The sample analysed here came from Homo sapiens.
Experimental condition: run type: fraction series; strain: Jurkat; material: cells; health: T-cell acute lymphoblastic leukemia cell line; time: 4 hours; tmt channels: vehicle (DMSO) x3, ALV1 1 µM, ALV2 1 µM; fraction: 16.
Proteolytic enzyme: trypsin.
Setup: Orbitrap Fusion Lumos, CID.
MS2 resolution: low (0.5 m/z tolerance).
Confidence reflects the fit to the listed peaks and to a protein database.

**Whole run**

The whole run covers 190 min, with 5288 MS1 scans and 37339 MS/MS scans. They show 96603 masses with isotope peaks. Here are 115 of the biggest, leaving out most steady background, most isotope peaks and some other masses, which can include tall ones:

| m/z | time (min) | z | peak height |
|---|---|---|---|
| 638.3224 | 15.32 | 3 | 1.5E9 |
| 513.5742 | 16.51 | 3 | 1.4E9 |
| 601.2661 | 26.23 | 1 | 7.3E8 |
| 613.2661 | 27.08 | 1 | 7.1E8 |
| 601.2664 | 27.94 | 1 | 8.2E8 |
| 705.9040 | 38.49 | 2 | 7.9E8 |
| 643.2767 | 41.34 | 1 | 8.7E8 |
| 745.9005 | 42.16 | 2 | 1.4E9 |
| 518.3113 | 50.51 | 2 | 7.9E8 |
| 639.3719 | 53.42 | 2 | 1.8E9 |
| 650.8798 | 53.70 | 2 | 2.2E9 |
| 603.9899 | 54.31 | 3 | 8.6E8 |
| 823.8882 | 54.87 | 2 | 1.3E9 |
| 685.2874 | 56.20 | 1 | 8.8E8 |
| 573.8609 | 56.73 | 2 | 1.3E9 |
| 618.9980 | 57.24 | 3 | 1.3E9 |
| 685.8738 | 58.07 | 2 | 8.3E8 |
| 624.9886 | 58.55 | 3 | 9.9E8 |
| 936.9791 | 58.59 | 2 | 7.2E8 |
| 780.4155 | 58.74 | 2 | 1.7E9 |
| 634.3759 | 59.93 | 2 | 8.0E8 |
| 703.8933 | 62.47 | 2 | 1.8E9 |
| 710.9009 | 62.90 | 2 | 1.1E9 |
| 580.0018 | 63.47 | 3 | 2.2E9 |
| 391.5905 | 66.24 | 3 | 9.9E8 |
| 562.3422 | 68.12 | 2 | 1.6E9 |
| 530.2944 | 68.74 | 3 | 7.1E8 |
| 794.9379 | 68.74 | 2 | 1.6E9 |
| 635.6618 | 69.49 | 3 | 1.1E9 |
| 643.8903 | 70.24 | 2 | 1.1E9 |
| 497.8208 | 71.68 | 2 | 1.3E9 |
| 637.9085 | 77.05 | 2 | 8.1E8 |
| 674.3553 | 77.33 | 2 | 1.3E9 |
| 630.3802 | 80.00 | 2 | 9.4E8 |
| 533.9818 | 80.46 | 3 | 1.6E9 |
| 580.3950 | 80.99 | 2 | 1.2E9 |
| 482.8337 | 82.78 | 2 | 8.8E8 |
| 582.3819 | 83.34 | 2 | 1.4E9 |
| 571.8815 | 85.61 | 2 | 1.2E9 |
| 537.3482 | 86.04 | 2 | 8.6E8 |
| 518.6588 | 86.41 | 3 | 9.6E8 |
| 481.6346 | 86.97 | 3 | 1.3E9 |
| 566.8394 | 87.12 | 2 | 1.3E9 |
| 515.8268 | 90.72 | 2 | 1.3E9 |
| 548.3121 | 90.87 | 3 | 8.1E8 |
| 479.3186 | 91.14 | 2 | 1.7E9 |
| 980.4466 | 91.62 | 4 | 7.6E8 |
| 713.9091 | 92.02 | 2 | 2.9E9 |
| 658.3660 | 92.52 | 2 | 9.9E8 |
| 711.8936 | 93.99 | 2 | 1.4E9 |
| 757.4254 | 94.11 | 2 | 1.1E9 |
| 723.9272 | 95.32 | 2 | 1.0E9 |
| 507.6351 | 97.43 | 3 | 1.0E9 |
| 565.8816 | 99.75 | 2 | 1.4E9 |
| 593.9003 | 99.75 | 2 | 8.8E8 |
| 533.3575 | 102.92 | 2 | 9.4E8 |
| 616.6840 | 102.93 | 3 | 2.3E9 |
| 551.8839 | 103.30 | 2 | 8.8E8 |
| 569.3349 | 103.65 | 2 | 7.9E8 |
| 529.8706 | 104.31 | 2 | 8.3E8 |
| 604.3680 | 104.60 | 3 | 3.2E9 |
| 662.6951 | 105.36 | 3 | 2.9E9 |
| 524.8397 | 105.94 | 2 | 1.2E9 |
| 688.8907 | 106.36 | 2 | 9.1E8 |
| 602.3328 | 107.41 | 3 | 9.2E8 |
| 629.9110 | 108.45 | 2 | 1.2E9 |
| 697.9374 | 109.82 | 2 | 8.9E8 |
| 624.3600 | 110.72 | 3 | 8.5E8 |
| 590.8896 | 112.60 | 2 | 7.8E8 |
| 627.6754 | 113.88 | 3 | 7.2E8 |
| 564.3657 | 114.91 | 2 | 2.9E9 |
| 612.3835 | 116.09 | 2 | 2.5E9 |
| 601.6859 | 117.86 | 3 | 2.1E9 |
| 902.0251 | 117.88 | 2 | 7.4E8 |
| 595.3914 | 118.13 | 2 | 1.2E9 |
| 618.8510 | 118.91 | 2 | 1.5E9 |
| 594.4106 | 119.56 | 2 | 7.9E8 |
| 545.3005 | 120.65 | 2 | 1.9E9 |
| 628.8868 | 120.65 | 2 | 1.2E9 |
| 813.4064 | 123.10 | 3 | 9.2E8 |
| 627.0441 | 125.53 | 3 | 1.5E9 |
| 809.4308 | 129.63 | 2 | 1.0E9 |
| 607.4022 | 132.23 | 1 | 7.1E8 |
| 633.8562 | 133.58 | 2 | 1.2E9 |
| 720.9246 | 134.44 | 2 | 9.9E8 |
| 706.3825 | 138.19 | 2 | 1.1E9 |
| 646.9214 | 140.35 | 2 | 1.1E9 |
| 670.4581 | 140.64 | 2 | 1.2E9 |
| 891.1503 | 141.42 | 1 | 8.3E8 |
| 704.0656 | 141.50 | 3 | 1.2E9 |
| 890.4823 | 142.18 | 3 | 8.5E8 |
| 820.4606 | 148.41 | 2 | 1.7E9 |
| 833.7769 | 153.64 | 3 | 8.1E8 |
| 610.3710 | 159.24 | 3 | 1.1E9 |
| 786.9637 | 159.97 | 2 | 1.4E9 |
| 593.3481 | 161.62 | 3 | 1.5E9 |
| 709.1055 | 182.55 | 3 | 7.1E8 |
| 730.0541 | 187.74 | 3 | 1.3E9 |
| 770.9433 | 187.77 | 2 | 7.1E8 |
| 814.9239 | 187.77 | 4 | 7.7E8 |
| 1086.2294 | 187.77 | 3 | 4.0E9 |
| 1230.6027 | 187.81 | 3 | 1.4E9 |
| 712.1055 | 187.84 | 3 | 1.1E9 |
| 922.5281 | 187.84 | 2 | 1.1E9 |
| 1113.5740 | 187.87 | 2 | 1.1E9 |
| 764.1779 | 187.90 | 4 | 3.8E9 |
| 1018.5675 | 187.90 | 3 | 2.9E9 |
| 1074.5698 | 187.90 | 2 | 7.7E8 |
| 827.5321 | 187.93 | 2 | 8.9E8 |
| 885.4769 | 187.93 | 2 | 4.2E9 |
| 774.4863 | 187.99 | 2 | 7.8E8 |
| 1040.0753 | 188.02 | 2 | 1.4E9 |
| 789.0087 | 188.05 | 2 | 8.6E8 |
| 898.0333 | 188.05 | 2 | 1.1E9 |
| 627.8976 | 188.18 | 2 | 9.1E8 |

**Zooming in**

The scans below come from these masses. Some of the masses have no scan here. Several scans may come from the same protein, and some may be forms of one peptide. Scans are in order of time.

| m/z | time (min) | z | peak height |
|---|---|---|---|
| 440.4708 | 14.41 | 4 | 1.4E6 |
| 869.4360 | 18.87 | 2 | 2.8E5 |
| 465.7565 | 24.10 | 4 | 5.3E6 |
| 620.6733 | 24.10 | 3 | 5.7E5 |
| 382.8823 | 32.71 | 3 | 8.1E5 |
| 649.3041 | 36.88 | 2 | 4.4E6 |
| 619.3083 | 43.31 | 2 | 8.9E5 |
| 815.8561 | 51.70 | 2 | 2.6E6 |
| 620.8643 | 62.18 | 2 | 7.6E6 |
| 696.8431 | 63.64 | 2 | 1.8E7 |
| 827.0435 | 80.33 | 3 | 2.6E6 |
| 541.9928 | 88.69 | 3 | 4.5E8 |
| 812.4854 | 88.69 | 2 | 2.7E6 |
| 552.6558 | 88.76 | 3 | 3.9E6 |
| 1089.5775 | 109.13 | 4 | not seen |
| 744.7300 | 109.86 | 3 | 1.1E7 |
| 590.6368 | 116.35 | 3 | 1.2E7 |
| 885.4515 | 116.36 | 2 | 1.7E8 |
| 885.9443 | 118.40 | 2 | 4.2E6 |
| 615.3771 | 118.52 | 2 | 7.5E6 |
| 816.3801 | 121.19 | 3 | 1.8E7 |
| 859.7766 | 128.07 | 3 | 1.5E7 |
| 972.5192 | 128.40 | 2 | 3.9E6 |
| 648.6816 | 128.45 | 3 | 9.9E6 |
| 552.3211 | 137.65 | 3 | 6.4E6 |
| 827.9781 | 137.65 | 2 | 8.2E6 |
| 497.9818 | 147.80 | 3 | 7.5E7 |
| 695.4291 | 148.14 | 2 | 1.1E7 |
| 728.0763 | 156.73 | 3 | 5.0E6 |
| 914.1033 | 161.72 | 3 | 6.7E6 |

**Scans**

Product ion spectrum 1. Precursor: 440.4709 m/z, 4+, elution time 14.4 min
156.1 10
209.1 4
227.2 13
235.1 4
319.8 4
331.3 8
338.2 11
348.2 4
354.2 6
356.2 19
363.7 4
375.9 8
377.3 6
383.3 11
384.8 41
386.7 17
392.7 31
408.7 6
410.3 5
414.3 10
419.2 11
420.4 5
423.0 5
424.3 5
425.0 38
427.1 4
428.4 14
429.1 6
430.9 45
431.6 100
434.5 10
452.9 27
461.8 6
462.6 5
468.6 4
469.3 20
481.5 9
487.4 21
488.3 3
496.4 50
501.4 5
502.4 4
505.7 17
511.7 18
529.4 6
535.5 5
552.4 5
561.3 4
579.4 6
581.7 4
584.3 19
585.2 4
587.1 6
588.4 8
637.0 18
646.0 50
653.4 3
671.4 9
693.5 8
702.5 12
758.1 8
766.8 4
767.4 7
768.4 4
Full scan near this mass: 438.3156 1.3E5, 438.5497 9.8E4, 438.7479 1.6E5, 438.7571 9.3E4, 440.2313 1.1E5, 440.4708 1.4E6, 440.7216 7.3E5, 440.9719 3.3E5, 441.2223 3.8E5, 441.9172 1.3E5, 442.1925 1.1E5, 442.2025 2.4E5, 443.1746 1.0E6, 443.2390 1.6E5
Rank 1: (tmt)-AISHEHSPSDLEAH
Reliability: 99%
Source protein: Serine/threonine-protein phosphatase 2A 65 kDa regulatory subunit A alpha isoform (PPP2R1A, P30153)
Assignments: y1 (156.1); y2-H2O (209.1); y2 (227.2); y3-H2O (338.2); y3 (356.2); y7^2 (384.8); b9^3 (392.7); b2 (414.3); y8-H2O^2 (419.2); y8^2 (428.4); b10^3 (430.9); b6^2 (452.9); y4 (469.3); b7-H2O^2 or y13^3 (487.4); b7^2 (496.4); b3 (501.4); b12^3 (511.7); y10^2 (561.3); y5 (584.3); y5 13C (585.2); b9^2 (588.4); b10-H2O^2 (637.0); b10^2 (646.0); y6-H2O (653.4); y6 (671.4); b11^2 (702.5); b5 (767.4)

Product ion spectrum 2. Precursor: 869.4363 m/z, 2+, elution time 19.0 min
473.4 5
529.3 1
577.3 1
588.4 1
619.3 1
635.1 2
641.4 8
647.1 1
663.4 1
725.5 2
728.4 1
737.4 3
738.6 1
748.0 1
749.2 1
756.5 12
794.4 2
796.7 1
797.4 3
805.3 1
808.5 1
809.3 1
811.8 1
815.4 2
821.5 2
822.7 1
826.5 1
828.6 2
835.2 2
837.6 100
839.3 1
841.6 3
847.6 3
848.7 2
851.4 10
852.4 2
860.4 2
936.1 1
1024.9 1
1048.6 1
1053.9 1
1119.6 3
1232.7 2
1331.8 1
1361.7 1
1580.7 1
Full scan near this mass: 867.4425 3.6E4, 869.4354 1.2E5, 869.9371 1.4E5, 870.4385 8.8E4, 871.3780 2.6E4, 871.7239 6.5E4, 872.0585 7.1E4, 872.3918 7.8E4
Rank 1: (tmt)-M(ox)ELAGSNTTASSPAR
Reliability: 90%
Source protein: Bromodomain adjacent to zinc finger domain protein 2A (BAZ2A, Q9UIF9)
Assignments: y12 (1119.6)

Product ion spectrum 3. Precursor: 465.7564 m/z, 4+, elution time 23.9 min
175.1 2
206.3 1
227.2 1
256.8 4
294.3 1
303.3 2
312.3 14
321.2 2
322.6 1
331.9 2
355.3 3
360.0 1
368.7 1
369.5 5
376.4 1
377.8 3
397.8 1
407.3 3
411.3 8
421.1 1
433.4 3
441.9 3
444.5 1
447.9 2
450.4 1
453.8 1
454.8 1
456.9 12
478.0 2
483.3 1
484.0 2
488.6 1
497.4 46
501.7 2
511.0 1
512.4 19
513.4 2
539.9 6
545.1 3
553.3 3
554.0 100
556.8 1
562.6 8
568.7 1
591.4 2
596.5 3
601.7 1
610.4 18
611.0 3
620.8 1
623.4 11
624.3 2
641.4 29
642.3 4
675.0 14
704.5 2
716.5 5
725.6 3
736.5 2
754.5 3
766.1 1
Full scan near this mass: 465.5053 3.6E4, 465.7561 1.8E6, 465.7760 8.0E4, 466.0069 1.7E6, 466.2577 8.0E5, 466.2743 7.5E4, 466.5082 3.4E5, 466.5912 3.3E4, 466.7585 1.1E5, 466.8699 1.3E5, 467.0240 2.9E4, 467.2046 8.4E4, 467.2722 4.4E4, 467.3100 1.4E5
Rank 1: (tmt)-QGQGHGAQLLETVHR
Reliability: 99%
Source protein: Histone acetyltransferase type B catalytic subunit (HAT1, O14929)
Assignments: y1 (175.1); y4^2 (256.8); y2 (312.3); y5^2 (321.2); y6^2 (377.8); y3 (411.3); b7^2 (433.4); b8^2 (497.4); y4 (512.4); y4 13C (513.4); b9^2 (554.0); b10^2 (610.4); y5-H2O (623.4); y5-H2O 13C (624.3); y5 (641.4); y5 13C (642.3); b11^2 (675.0); b12^2 (725.6); y6 (754.5)

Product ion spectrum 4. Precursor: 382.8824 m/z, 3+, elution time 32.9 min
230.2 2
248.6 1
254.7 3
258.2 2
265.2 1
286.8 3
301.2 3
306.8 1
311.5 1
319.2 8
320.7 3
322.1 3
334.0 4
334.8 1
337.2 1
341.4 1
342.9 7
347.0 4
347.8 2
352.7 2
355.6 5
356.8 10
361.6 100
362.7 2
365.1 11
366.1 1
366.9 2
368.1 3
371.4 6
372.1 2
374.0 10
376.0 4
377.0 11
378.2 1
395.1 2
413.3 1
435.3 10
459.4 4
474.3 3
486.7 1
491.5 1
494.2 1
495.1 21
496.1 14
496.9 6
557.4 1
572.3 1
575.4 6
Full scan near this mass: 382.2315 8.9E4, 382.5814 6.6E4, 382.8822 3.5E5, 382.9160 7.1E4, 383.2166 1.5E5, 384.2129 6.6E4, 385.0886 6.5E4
Rank 1: (tmt)-IMTHLM(ox)R
Reliability: 99%
Source protein: Mitogen-activated protein kinase kinase kinase 7 (MAP3K7, O43318)
Assignments: y4^2 (286.8); y2 (322.1); b4^2 (356.8); parent-H2O^3 (377.0); y3 (435.3); b2 (474.3); b3 (575.4)

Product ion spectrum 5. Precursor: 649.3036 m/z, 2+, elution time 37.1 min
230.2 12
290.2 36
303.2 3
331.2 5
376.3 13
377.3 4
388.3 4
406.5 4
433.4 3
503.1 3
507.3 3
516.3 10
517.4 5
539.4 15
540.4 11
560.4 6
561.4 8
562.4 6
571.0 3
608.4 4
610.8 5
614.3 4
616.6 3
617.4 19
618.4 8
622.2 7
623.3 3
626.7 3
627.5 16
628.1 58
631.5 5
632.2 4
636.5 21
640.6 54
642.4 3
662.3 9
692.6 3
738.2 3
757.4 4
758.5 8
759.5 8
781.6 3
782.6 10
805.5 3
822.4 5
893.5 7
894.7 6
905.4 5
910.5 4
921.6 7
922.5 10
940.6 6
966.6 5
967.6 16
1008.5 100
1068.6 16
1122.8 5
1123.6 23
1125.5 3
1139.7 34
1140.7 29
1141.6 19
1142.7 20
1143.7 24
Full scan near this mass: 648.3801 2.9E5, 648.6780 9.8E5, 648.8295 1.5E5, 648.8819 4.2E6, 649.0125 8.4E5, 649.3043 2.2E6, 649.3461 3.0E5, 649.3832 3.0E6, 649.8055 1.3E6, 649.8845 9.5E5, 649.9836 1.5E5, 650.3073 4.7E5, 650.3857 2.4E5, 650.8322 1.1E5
Rank 1: (tmt)-YNEWADDR
Reliability: 98%
Source protein: Pre-mRNA-splicing factor ATP-dependent RNA helicase PRP16 (DHX38, Q92620)
Assignments: y2 (290.2); y3-NH3 (388.3); b2 (507.3); a3 (608.4); b3 (636.5); parent-H2O^2 (640.6); y5 (662.3); b4-NH3 (805.5); b4 (822.4); b5 (893.5); y7 (905.4); b6 (1008.5); b7 (1123.6)

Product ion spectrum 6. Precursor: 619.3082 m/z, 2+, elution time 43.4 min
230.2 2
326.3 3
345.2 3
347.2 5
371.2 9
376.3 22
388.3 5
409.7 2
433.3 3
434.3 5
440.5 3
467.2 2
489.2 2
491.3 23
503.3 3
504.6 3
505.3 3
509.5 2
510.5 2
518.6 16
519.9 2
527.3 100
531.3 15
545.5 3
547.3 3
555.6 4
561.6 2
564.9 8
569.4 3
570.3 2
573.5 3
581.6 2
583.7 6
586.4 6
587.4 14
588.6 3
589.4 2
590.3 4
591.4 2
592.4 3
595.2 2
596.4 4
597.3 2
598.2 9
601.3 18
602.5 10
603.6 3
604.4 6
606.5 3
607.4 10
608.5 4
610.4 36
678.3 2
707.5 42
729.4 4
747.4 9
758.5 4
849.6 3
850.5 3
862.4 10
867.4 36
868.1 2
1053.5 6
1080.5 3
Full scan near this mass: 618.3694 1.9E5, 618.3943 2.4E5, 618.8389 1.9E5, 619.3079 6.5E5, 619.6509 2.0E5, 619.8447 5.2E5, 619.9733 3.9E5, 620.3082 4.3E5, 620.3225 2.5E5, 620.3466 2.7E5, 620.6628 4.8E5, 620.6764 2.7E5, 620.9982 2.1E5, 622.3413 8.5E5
Rank 1: ALWC(cam)SEDK(tmt)
Reliability: 99%
Source protein: Serine-threonine kinase receptor-associated protein (STRAP, Q9Y3F4)
Assignments: b3 (371.2); y1 (376.3); y5^2 (434.3); y2 (491.3); y6^2 (527.3); b4 (531.3); a5 (590.3); parent-H2O^2 (610.4); y4 (707.5); b6-H2O (729.4); b6 (747.4); y5-NH3 (850.5); b7 (862.4); y5 (867.4); y6 (1053.5)

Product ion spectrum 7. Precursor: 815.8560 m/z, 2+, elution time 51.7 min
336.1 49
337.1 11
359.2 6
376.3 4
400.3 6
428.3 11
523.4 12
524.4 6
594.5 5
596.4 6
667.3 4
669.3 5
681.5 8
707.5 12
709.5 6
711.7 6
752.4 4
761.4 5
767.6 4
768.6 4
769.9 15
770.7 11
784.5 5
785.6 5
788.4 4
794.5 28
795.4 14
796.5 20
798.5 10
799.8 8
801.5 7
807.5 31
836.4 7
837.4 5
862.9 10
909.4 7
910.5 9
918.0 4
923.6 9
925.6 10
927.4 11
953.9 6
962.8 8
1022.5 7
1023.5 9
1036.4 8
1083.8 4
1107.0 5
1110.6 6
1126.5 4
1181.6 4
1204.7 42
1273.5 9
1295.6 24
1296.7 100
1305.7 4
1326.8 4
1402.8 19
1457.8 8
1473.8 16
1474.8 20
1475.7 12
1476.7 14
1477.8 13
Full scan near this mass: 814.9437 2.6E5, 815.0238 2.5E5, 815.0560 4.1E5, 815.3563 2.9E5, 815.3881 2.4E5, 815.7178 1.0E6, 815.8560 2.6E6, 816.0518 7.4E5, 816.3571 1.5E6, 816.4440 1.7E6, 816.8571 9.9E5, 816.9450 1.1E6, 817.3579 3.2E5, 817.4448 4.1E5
Rank 1: (tmt)-EFC(cam)EN(deam)LSADC(cam)R
Reliability: 40%
Source protein: Serine/threonine-protein phosphatase 2A 65 kDa regulatory subunit A alpha isoform (PPP2R1A, P30153), if the peptide is right
Assignments: b1 (359.2); y7 (836.4); b5 (910.5); b6 (1023.5); b7 (1110.6); b8 (1181.6); b9 (1296.7)

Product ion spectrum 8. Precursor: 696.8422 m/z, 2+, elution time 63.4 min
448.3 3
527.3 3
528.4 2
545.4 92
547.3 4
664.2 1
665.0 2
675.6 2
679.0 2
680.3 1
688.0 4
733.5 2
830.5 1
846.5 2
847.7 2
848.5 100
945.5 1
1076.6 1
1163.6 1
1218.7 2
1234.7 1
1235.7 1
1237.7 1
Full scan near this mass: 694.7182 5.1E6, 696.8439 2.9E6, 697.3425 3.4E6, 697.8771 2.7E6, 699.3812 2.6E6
Rank 1: (tmt)-SMVWDPSGER
Reliability: 99%
Source protein: Aladin (AAAS, Q9NRG9)
Assignments: y5-H2O (527.3); y5 (545.4); b3 (547.3); parent-H2O^2 (688.0); b4 (733.5); b5-H2O (830.5); y7 (846.5); b5 (848.5); b9 (1218.7)

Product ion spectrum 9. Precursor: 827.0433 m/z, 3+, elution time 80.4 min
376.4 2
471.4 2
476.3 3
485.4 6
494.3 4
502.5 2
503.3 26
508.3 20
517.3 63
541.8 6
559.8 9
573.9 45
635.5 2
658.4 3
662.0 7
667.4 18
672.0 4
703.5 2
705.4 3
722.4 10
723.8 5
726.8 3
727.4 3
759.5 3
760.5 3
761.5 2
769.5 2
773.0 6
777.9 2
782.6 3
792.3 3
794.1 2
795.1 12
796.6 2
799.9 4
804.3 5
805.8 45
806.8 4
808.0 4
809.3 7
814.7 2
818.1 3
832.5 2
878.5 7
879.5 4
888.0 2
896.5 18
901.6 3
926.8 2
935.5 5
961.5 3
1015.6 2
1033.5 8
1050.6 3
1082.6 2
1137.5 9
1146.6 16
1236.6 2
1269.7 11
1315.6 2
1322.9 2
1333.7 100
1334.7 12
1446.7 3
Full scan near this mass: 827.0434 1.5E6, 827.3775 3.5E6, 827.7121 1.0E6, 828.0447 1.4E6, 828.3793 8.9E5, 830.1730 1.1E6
Rank 1: (tmt)-EM(ox)TDSSHIPVSDMVM(ox)YGYR
Reliability: 98%
Source protein: Bifunctional polynucleotide phosphatase/kinase (PNKP, Q96T60)
Assignments: b7-H2O^2 (508.3); b7^2 (517.3); b8^2 (573.9); y11^2 (667.4); b10^2 (672.0); y5 (705.4); b4 (722.4); y12^2 (723.8); b12^2 (773.0); y6 (804.3); b5 (809.3); b6-H2O (878.5); b14^2 (888.0); b6 (896.5); y7 (935.5); b15^2 (961.5); b7 (1033.5); y8 (1050.6); y9 (1137.5); b8 (1146.6); y10 (1236.6); y11-H2O (1315.6); y11 (1333.7); y11 13C (1334.7); y12 (1446.7)

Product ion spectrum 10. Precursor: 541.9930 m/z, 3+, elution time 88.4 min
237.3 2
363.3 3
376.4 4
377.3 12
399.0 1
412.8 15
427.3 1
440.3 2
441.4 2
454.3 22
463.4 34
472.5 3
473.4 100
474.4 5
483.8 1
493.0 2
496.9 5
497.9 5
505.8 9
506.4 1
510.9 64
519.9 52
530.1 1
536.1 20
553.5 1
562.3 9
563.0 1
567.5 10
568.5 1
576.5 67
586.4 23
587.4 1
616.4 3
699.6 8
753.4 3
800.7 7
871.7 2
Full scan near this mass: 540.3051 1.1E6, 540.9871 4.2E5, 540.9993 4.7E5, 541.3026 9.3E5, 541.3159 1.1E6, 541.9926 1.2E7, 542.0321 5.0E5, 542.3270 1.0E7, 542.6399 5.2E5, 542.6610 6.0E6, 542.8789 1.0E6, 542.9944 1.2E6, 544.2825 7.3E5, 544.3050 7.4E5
Rank 1: (tmt)-EWAHATIIPK(tmt)
Reliability: 99%
Source protein: Serine/threonine-protein phosphatase 2A 65 kDa regulatory subunit A alpha isoform (PPP2R1A, P30153)
Assignments: y1 (376.4); b4^2 (377.3); b5^2 (412.8); b6-H2O^2 (454.3); b6^2 (463.4); y2 (473.4); y2 13C (474.4); b7-H2O^2 (510.9); b7^2 (519.9); parent-H2O^3 (536.1); b8-H2O^2 (567.5); b8^2 (576.5); y3 (586.4); y3 13C (587.4); b3 (616.4); y4 (699.6); b4 (753.4); y5 (800.7); y6 (871.7)

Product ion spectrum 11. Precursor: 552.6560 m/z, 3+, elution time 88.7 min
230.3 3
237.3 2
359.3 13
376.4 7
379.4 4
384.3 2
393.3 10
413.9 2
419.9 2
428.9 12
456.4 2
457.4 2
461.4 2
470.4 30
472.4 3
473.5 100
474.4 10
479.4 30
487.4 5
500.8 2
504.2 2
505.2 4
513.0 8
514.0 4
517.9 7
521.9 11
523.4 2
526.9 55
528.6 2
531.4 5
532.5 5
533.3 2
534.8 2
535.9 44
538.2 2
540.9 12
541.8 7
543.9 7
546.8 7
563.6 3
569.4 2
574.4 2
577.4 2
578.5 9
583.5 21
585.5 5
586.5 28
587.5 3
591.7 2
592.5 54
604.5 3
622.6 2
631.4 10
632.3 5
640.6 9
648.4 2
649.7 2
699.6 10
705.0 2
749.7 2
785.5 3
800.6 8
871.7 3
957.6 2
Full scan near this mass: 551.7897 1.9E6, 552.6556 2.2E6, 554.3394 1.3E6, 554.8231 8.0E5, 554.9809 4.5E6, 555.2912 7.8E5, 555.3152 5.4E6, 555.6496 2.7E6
Against scan 10, this peptide measures about 31.99 Da heavier. Recurring here: that scan's y1, y2, y3, y4, y5 and y6. Shifted by that mass, divided by the ion's charge: that scan's b3 to 648.4, b4 to 785.5, b4^2 to 393.3, b5^2 to 428.9, b6^2 to 479.4.
Rank 1: (tmt)-EW(diox)AHATIIPK(tmt)
Reliability: 90%
Source protein: Serine/threonine-protein phosphatase 2A 65 kDa regulatory subunit A alpha isoform (PPP2R1A, P30153)
Assignments: b1 (359.3); y1 (376.4); b4^2 (393.3); b5^2 (428.9); y2-NH3 (456.4); b6-H2O^2 (470.4); y2 (473.5); y2 13C (474.4); b6^2 (479.4); b7-H2O^2 (526.9); b7^2 (535.9); b2 (577.4); b8-H2O^2 (583.5); y3 (586.5); y3 13C (587.5); b8^2 (592.5); y9-H2O^2 (640.6); b3 (648.4); y4 (699.6); b4 (785.5); y5 (800.6); y6 (871.7)

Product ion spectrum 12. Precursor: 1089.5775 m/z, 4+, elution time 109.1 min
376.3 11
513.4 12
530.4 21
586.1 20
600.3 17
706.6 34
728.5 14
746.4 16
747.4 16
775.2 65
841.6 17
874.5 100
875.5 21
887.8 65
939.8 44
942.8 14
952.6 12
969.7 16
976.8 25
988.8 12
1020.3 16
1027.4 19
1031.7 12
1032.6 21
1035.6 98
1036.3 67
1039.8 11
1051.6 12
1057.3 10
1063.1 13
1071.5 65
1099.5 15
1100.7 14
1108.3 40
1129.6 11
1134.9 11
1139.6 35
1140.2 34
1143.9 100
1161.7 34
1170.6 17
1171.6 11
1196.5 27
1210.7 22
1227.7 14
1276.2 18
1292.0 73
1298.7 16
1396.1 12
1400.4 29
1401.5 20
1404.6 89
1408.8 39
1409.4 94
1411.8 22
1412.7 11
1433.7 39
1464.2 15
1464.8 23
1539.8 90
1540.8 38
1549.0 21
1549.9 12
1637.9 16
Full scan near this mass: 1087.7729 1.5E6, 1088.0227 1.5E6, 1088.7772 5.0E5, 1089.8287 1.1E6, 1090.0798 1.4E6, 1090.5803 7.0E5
Rank 1: (tmt)-GQDSEQPQAQLQPEAQLHAPAQPQPQLQLQLQSHK(tmt)
Reliability: 99%
Source protein: Bromodomain adjacent to zinc finger domain protein 2A (BAZ2A, Q9UIF9)
Assignments: y1 (376.3); y2 (513.4); b3 (530.4); y3 (600.3); b11^2 (706.6); y4 (728.5); b5 (746.4); y11^2 (775.2); y5 (841.6); b6 (874.5); b6 13C (875.5); y13^2 (887.8); y23^3 (939.8); y6-NH3 (952.6); y6 (969.7); y25^3 (1020.3); y16^2 (1035.6); b17^2 (1039.8); y17^2 (1071.5); b8 (1099.5); b18^2 (1108.3); b19-H2O^2 (1134.9); y18^2 (1139.6); b19^2 (1143.9); y29^3 (1161.7); b9 (1170.6); b9 13C (1171.6); y19^2 (1196.5); y8 (1210.7); b21^2 (1227.7); y32^3 (1276.2); b22^2 (1292.0); b10 (1298.7); b24^2 (1404.6); y23^2 (1408.8); b11 (1411.8); b11 13C (1412.7); b12 (1539.8); b12 13C (1540.8); y11 (1549.0); y11 13C (1549.9)

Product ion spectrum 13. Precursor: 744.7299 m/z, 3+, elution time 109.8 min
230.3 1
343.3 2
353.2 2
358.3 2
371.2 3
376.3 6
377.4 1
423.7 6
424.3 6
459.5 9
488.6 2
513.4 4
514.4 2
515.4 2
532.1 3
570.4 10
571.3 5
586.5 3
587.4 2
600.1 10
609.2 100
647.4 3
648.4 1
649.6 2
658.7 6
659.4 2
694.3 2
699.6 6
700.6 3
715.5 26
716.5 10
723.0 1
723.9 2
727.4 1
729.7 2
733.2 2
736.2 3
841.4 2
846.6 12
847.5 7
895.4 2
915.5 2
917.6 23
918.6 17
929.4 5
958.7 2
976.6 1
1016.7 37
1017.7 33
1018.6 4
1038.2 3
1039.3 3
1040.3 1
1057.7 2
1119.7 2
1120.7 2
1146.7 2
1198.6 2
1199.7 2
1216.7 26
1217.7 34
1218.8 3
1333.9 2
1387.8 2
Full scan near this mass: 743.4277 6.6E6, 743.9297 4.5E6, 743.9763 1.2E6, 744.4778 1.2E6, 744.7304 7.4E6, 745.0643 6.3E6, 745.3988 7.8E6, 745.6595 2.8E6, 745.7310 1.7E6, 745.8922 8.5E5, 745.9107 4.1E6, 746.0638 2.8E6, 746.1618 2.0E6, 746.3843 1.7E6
Rank 1: (tmt)-TLAAEMAVPGSEFEGHK(tmt)
Reliability: 99%
Source protein: Microtubule organization protein AKNA (AKNA, Q7Z591)
Assignments: y1 (376.3); y1 13C (377.4); b7^2 (459.5); y2 (513.4); y2 13C (514.4); y7^2 (532.1); y3 (570.4); y3 13C (571.3); b4 (586.5); y9-H2O^2 (600.1); y9^2 (609.2); y10^2 (658.7); y4 (699.6); y4 13C (700.6); b5 (715.5); b5 13C (716.5); y5 or b6 (846.6); b7 (917.6); b7 13C (918.6); b8 (1016.7); y8 (1119.7); y9-H2O (1198.6); y9-NH3 (1199.7); y9 (1216.7)

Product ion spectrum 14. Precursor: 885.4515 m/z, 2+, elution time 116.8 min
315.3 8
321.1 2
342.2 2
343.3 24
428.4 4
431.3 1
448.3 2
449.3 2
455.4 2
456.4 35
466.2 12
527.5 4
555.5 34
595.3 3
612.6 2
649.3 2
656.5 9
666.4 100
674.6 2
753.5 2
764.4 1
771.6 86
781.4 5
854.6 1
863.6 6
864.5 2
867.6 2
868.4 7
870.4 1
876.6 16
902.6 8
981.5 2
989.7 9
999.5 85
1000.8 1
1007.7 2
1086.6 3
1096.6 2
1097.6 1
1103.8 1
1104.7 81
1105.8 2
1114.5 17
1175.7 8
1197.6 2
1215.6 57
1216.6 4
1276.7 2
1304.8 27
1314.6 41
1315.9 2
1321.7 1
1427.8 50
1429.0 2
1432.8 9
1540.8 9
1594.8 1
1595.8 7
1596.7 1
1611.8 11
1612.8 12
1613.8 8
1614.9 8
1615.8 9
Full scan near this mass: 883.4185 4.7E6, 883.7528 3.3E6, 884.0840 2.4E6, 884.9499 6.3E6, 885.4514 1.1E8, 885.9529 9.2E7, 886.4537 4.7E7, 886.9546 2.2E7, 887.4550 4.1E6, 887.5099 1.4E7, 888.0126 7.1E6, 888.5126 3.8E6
Rank 1: (tmt)-LLVTDMSDAEQYR
Reliability: 99%
Source protein: Histone acetyltransferase type B catalytic subunit (HAT1, O14929)
Assignments: a1 (315.3); y2-NH3 (321.1); b1 (343.3); a2 (428.4); b2 (456.4); y3 (466.2); a3 (527.5); b3 (555.5); y4 (595.3); b4 (656.5); y5 (666.4); b5 (771.6); y6 (781.4); y7 (868.4); parent-H2O^2 (876.6); b6 (902.6); b7 (989.7); y8 (999.5); b8-H2O (1086.6); b8 (1104.7); b8 13C (1105.8); y9 (1114.5); b9 (1175.7); y10 (1215.6); y10 13C (1216.6); b10 (1304.8); y11 (1314.6); y12 (1427.8); b11 (1432.8); b12 (1595.8); b12 13C (1596.7)

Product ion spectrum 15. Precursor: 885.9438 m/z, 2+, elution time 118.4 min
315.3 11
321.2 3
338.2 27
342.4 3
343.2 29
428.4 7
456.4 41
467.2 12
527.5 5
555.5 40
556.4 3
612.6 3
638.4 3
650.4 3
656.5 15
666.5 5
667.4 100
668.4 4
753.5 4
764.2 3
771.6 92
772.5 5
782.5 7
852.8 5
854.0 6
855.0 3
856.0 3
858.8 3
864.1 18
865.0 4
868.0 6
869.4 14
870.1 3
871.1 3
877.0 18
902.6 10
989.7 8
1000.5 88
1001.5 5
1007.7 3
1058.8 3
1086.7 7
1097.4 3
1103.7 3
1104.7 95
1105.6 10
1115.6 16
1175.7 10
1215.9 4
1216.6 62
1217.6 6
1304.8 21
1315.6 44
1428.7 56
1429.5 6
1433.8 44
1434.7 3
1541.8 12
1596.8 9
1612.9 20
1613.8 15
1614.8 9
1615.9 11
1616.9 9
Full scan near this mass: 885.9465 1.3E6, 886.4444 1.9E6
Relative to scan 14, this peptide measures about 0.98 Da heavier. Shared peaks include that scan's b3, b4, b5, b6, b7, b8, b9 and b10.
Rank 1: (tmt)-LLVTDMSDAEQ(deam)YR
Reliability: 99%
Source protein: Histone acetyltransferase type B catalytic subunit (HAT1, O14929)
Assignments: a1 (315.3); y2-NH3 (321.2); y2 (338.2); b1 (343.2); a2 (428.4); b2 (456.4); y3 (467.2); a3 (527.5); b3 (555.5); b3 13C (556.4); b4-H2O (638.4); y5-NH3 (650.4); b4 (656.5); y5 (667.4); y5 13C (668.4); b5-H2O (753.5); b5 (771.6); b5 13C (772.5); y6 (782.5); y7 (869.4); parent-H2O^2 (877.0); b6 (902.6); b7 (989.7); y8 (1000.5); y8 13C (1001.5); b8-H2O (1086.7); y9-H2O (1097.4); b8 (1104.7); b8 13C (1105.6); y9 (1115.6); b9 (1175.7); y10 (1216.6); y10 13C (1217.6); b10 (1304.8); y11 (1315.6); y12 (1428.7); y12 13C (1429.5); b11 (1433.8); b11 13C (1434.7); b12 (1596.8)

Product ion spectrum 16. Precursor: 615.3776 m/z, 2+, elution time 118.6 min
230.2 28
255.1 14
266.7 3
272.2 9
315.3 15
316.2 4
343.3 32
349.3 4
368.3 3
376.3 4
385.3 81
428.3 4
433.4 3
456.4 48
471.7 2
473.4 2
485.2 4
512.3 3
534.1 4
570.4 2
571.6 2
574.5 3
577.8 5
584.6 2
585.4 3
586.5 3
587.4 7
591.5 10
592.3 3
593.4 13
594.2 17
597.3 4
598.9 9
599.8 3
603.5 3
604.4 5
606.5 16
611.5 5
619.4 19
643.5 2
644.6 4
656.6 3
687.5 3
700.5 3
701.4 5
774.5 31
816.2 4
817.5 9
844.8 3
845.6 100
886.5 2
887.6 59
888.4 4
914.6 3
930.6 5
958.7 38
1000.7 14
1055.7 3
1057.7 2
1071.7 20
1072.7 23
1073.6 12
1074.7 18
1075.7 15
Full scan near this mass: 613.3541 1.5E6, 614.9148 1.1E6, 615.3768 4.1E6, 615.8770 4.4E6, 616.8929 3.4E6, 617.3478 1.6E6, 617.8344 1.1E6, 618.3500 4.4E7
Rank 1: (tmt)-ILYPEIPR
Reliability: 99%
Source protein: Bifunctional polynucleotide phosphatase/kinase (PNKP, Q96T60)
Assignments: y2-NH3 (255.1); y2 (272.2); a1 (315.3); b1 (343.3); y3-NH3 (368.3); y3 (385.3); a2 (428.3); b2 (456.4); a3 (591.5); y5-H2O (593.4); parent-H2O^2 (606.5); y5 (611.5); b3 (619.4); y6 (774.5); a5 (817.5); b5 (845.6); y7 (887.6); y7 13C (888.4); a6 (930.6); b6 (958.7); b7 (1055.7)

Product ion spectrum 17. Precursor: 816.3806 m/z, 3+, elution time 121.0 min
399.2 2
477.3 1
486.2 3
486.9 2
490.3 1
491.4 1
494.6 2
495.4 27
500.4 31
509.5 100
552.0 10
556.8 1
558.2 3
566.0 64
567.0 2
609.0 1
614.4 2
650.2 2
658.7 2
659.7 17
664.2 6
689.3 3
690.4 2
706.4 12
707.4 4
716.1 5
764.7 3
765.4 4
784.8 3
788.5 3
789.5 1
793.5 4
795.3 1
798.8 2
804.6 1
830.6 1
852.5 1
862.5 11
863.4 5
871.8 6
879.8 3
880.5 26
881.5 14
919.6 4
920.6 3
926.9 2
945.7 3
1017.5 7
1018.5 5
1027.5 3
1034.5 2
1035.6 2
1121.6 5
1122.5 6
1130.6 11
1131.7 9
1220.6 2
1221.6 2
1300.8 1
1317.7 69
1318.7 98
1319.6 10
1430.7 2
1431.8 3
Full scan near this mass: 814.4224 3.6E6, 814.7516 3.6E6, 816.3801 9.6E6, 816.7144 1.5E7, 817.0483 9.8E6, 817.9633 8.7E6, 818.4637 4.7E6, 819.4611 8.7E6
Rank 1: (tmt)-EMTDSSHIPVSDMVMYGYR
Reliability: 99%
Source protein: Bifunctional polynucleotide phosphatase/kinase (PNKP, Q96T60)
Assignments: b2 (490.3); b7-H2O^2 (500.4); b7^2 (509.5); y4 (558.2); b8^2 (566.0); y11^2 (659.7); b10^2 (664.2); y5 (689.3); b4 (706.4); y12^2 (716.1); y6 (788.5); y6 13C (789.5); b5 (793.5); b6-H2O or y15-H2O^2 (862.5); b6 (880.5); b6 13C (881.5); y7 (919.6); y7 13C (920.6); b15^2 (945.7); y9 (1121.6); b8 (1130.6); b8 13C (1131.7); y10 (1220.6); y11 (1317.7); y12 (1430.7)

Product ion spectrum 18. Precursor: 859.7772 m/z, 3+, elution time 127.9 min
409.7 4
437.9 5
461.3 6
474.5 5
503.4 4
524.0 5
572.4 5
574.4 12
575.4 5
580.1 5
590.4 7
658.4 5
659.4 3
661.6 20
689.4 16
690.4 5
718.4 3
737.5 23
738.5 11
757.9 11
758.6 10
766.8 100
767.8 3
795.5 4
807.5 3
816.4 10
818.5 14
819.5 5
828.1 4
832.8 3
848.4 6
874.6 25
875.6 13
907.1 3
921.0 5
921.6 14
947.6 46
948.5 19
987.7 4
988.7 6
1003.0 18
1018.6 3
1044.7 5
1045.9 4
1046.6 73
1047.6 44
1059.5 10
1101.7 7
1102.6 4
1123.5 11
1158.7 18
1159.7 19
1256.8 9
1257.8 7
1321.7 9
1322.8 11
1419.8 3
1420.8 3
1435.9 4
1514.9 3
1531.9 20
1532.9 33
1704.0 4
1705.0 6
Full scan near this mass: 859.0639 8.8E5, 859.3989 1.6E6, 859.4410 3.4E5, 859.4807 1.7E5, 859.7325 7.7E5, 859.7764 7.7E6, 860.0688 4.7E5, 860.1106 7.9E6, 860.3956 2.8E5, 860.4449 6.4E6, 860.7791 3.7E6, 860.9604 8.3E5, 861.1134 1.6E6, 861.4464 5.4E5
Rank 1: (tmt)-SGESVEEVPLYGNLHYLQTGR
Reliability: 99%
Source protein: Signaling threshold-regulating transmembrane adapter 1 (SIT1, Q9Y3P8)
Assignments: y7^2 (437.9); y4 (461.3); b3 (503.4); y5 (574.4); y5 13C (575.4); y10^2 (580.1); b4 (590.4); y11^2 (661.6); b5 (689.4); b5 13C (690.4); y6 (737.5); y6 13C (738.5); y13^2 (766.8); y14^2 (816.4); b6 (818.5); b6 13C (819.5); y7 (874.6); y7 13C (875.6); b15^2 (921.0); b7 (947.6); b7 13C (948.5); y8 (987.7); a8 (1018.6); b8 (1046.6); b8 13C (1047.6); b17^2 (1059.5); y9 (1101.7); b18^2 (1123.5); y10 (1158.7); b10 (1256.8); b10 13C (1257.8); y11 (1321.7); b11 (1419.8); b11 13C (1420.8); y13-NH3 (1514.9); y13 (1531.9); b14 (1704.0)

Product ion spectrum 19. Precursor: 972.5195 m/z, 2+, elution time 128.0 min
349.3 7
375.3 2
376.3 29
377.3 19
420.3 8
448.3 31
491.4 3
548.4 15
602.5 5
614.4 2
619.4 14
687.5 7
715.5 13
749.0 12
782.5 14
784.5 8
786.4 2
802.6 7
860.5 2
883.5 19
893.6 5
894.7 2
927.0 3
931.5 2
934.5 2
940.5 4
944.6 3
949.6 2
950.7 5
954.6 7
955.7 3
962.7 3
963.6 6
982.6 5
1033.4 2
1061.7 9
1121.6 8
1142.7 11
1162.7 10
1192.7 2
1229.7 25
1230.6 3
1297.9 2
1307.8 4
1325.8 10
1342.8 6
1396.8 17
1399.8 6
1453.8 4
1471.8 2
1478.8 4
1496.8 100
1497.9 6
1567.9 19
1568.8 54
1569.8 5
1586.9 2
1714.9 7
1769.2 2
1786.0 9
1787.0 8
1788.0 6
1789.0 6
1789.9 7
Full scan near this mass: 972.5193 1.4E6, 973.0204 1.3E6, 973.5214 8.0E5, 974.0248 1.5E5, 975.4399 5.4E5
Rank 1: (tmt)-FAPGLSC(cam)VTYAGDK(tmt)
Reliability: 99%
Source protein: Chromodomain-helicase-DNA-binding protein 1-like (CHD1L, Q86WJ1)
Assignments: a1 (349.3); y1 (376.3); b1 (377.3); a2 (420.3); b2 (448.3); y2 (491.4); y3 (548.4); y4 (619.4); a5 (687.5); b5 (715.5); y12^2 (749.0); y5 (782.5); b6 (802.6); y6 (883.5); a7 (934.5); b7-H2O (944.6); b7 (962.7); parent-H2O^2 (963.6); y7 (982.6); b8 (1061.7); y8 (1142.7); b9 (1162.7); y9 (1229.7); y9 13C (1230.6); b10-H2O (1307.8); b10 (1325.8); y10 (1342.8); b11 (1396.8); y11 (1399.8); b12 (1453.8); y12-H2O (1478.8); y12 (1496.8); y12 13C (1497.9); y13 (1567.9); b13 (1568.8); b13 13C (1569.8)

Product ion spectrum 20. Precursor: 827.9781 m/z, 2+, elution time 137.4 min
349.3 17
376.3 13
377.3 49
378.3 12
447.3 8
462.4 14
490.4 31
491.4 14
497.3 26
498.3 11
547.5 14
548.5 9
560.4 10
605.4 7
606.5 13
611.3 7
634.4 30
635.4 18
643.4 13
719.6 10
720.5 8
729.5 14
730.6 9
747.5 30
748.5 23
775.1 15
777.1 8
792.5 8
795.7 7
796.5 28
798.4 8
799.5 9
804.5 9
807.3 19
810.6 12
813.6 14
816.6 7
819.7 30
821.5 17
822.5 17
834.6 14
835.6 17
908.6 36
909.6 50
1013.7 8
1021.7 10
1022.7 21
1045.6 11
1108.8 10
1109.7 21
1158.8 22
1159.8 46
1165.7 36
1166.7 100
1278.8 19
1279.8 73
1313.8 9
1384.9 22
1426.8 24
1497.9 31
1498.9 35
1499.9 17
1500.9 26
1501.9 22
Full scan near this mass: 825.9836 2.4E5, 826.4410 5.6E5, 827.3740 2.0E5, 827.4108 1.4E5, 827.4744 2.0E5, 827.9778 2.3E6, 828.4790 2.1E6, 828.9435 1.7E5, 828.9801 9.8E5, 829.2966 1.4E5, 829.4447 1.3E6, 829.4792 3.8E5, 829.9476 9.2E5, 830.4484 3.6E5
Rank 1: (tmt)-FIGSISPLNPQPR
Reliability: 99%
Source protein: Microtubule organization protein AKNA (AKNA, Q7Z591)
Assignments: a1 (349.3); b1 (377.3); b1 13C (378.3); a2 (462.4); b2 (490.4); y4 (497.3); y4 13C (498.3); b3 (547.5); a4 (606.5); y5 (611.3); b4 (634.4); a5 (719.6); b5-H2O (729.5); b5 (747.5); y7-NH3 (804.5); b6-H2O (816.6); y7 (821.5); b6 (834.6); y8 (908.6); y9 (1021.7); y10 (1108.8); b9 (1158.8); y11 (1165.7); y12 (1278.8)

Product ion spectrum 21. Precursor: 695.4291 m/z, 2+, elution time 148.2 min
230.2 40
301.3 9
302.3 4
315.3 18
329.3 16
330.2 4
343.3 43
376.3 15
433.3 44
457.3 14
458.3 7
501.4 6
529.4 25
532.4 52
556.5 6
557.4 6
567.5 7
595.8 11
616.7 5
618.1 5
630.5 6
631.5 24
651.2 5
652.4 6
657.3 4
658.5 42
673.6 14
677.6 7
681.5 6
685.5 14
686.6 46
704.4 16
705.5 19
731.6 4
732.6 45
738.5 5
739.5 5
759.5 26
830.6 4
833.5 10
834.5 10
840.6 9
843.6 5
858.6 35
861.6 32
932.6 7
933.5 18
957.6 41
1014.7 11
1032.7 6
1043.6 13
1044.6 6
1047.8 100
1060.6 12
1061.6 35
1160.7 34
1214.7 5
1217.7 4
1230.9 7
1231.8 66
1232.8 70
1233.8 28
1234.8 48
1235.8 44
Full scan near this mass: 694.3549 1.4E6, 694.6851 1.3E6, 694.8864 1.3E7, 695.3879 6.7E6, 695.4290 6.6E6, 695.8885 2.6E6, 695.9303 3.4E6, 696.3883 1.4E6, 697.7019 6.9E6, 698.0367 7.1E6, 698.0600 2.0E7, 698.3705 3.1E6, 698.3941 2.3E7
Rank 1: (tmt)-LWQ(deam)TVVGK(tmt)
Reliability: 99%
Source protein: Serine-threonine kinase receptor-associated protein (STRAP, Q9Y3F4)
Assignments: a1 (315.3); b1 (343.3); y1 (376.3); y2 (433.3); a2 (501.4); b2 (529.4); y3 (532.4); a3 (630.5); y4 (631.5); b3 (658.5); parent-H2O^2 (686.6); y5 (732.6); b4 (759.5); a5 (830.6); b5-H2O (840.6); y6-H2O (843.6); b5 (858.6); y6 (861.6); b6 (957.6); b7 (1014.7); y7 (1047.8)

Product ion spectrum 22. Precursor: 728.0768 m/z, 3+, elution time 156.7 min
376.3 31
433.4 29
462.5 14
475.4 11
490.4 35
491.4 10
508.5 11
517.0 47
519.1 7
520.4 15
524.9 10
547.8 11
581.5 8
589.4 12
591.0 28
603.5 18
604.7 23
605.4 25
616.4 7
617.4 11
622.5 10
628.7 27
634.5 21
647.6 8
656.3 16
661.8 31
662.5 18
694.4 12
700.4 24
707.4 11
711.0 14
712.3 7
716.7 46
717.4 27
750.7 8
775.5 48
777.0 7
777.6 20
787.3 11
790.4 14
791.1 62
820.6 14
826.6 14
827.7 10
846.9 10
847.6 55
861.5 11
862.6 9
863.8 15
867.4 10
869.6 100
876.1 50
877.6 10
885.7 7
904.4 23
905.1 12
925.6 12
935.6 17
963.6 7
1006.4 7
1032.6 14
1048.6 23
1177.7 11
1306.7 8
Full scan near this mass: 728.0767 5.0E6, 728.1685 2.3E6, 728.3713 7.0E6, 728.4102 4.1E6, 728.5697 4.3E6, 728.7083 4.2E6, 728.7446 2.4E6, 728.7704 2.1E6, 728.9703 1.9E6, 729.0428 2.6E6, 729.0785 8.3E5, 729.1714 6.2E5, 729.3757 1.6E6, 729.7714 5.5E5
Rank 1: (tmt)-HSIQLDLGDLEELNK(tmt)
Reliability: 65%
Source protein: Microtubule organization protein AKNA (AKNA, Q7Z591), if the peptide is right
Assignments: y1 (376.3); b6^2 (462.5); y2 (490.4); y2 13C (491.4); b7^2 (519.1); b8^2 (547.8); y3 (603.5); b10^2 (661.8); b12^2 or b5-H2O (790.4); b13^2 (846.9); y5 (861.5); b14^2 (904.4)

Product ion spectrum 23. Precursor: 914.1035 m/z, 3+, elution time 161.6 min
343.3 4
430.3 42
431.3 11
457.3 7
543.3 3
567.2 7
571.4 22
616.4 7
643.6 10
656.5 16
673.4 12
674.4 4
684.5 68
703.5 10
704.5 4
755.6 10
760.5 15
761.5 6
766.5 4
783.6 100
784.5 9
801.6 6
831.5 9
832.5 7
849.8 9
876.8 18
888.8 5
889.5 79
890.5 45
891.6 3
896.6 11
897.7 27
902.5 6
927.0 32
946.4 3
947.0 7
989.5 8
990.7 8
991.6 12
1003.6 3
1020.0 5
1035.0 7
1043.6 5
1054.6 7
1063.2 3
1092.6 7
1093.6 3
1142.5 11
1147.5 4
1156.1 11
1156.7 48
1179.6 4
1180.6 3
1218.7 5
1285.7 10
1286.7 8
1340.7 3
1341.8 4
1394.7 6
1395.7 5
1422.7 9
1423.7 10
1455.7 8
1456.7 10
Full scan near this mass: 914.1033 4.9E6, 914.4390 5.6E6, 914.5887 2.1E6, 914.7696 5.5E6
Rank 1: (tmt)-SAEWWPGPAEDPQASAASGWPSAR
Reliability: 99%
Source protein: Microtubule organization protein AKNA (AKNA, Q7Z591)
Assignments: y4 (430.3); y4 13C (431.3); y5 (616.4); y13^2 (643.6); y6-NH3 (656.5); y6 (673.4); y6 13C (674.4); b4 (703.5); b4 13C (704.5); y7 (760.5); y7 13C (761.5); y8 (831.5); y17^2 (849.8); b14^2 (876.8); b5 (889.5); b5 13C (890.5); y9 (902.5); y10 (989.5); b7 (1043.6); b19^2 (1063.2); b20^2 (1156.1); y13 (1285.7); y13 13C (1286.7); b10 (1340.7); b11 (1455.7)

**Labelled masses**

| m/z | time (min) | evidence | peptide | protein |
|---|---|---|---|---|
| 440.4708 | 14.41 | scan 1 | (tmt)-AISHEHSPSDLEAH | PPP2R1A |
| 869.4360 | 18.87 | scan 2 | (tmt)-M(ox)ELAGSNTTASSPAR | BAZ2A |
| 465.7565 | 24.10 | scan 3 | (tmt)-QGQGHGAQLLETVHR | HAT1 |
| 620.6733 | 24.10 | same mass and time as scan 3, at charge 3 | (tmt)-QGQGHGAQLLETVHR | HAT1 |
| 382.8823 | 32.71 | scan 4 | (tmt)-IMTHLM(ox)R | MAP3K7 |
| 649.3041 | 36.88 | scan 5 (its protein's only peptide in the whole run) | (tmt)-YNEWADDR | DHX38 (rests on one peptide) |
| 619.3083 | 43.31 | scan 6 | ALWC(cam)SEDK(tmt) | STRAP |
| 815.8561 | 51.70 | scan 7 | (tmt)-EFC(cam)EN(deam)LSADC(cam)R (only a guess) | PPP2R1A, if the peptide is right |
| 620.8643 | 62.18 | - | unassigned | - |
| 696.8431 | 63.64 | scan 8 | (tmt)-SMVWDPSGER | AAAS |
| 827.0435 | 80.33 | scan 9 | (tmt)-EM(ox)TDSSHIPVSDMVM(ox)YGYR | PNKP |
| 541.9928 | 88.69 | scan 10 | (tmt)-EWAHATIIPK(tmt) | PPP2R1A |
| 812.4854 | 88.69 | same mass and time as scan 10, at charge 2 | (tmt)-EWAHATIIPK(tmt) | PPP2R1A |
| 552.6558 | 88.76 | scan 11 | (tmt)-EW(diox)AHATIIPK(tmt) | PPP2R1A |
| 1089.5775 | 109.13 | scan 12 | (tmt)-GQDSEQPQAQLQPEAQLHAPAQPQPQLQLQLQSHK(tmt) | BAZ2A |
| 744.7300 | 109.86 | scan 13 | (tmt)-TLAAEMAVPGSEFEGHK(tmt) | AKNA |
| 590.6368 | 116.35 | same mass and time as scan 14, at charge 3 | (tmt)-LLVTDMSDAEQYR | HAT1 |
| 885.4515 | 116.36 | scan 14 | (tmt)-LLVTDMSDAEQYR | HAT1 |
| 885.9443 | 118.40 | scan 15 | (tmt)-LLVTDMSDAEQ(deam)YR | HAT1 |
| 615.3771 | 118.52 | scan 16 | (tmt)-ILYPEIPR | PNKP |
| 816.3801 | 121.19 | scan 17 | (tmt)-EMTDSSHIPVSDMVMYGYR | PNKP |
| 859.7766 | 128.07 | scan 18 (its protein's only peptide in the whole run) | (tmt)-SGESVEEVPLYGNLHYLQTGR | SIT1 (rests on one peptide) |
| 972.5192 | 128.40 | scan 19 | (tmt)-FAPGLSC(cam)VTYAGDK(tmt) | CHD1L |
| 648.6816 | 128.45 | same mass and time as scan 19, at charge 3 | (tmt)-FAPGLSC(cam)VTYAGDK(tmt) | CHD1L |
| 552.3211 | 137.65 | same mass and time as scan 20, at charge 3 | (tmt)-FIGSISPLNPQPR | AKNA |
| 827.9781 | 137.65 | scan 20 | (tmt)-FIGSISPLNPQPR | AKNA |
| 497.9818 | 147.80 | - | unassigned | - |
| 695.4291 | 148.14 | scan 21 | (tmt)-LWQ(deam)TVVGK(tmt) | STRAP |
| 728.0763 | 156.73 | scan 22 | (tmt)-HSIQLDLGDLEELNK(tmt) (uncertain) | AKNA, if the peptide is right |
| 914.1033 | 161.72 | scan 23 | (tmt)-SAEWWPGPAEDPQASAASGWPSAR | AKNA |

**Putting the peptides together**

- Scans 1, 10 and 11: 2 peptides of Serine/threonine-protein phosphatase 2A 65 kDa regulatory subunit A alpha isoform (PPP2R1A, P30153). These scans cover residues 114-127 and 476-485 of its 589 residues. Scan 7 may belong here too.
- Scans 2 and 12: 2 peptides of Bromodomain adjacent to zinc finger domain protein 2A (BAZ2A, Q9UIF9). These scans cover residues 1173-1187 and 1211-1245 of its 1905 residues.
- Scans 3, 14 and 15: 2 peptides of Histone acetyltransferase type B catalytic subunit (HAT1, O14929). These scans cover residues 248-262 and 337-349 of its 419 residues.
- Scans 6 and 21: 2 peptides of Serine-threonine kinase receptor-associated protein (STRAP, Q9Y3F4). These scans cover residues 149-156 and 291-298 of its 350 residues.
- Scans 9, 16 and 17: 2 peptides of Bifunctional polynucleotide phosphatase/kinase (PNKP, Q96T60). These scans cover residues 194-201 and 465-483 of its 521 residues.
- Scans 13, 20 and 23: 3 peptides of Microtubule organization protein AKNA (AKNA, Q7Z591). These scans cover residues 311-323, 507-530 and 1014-1030 of its 1439 residues. Scan 22 may belong here too.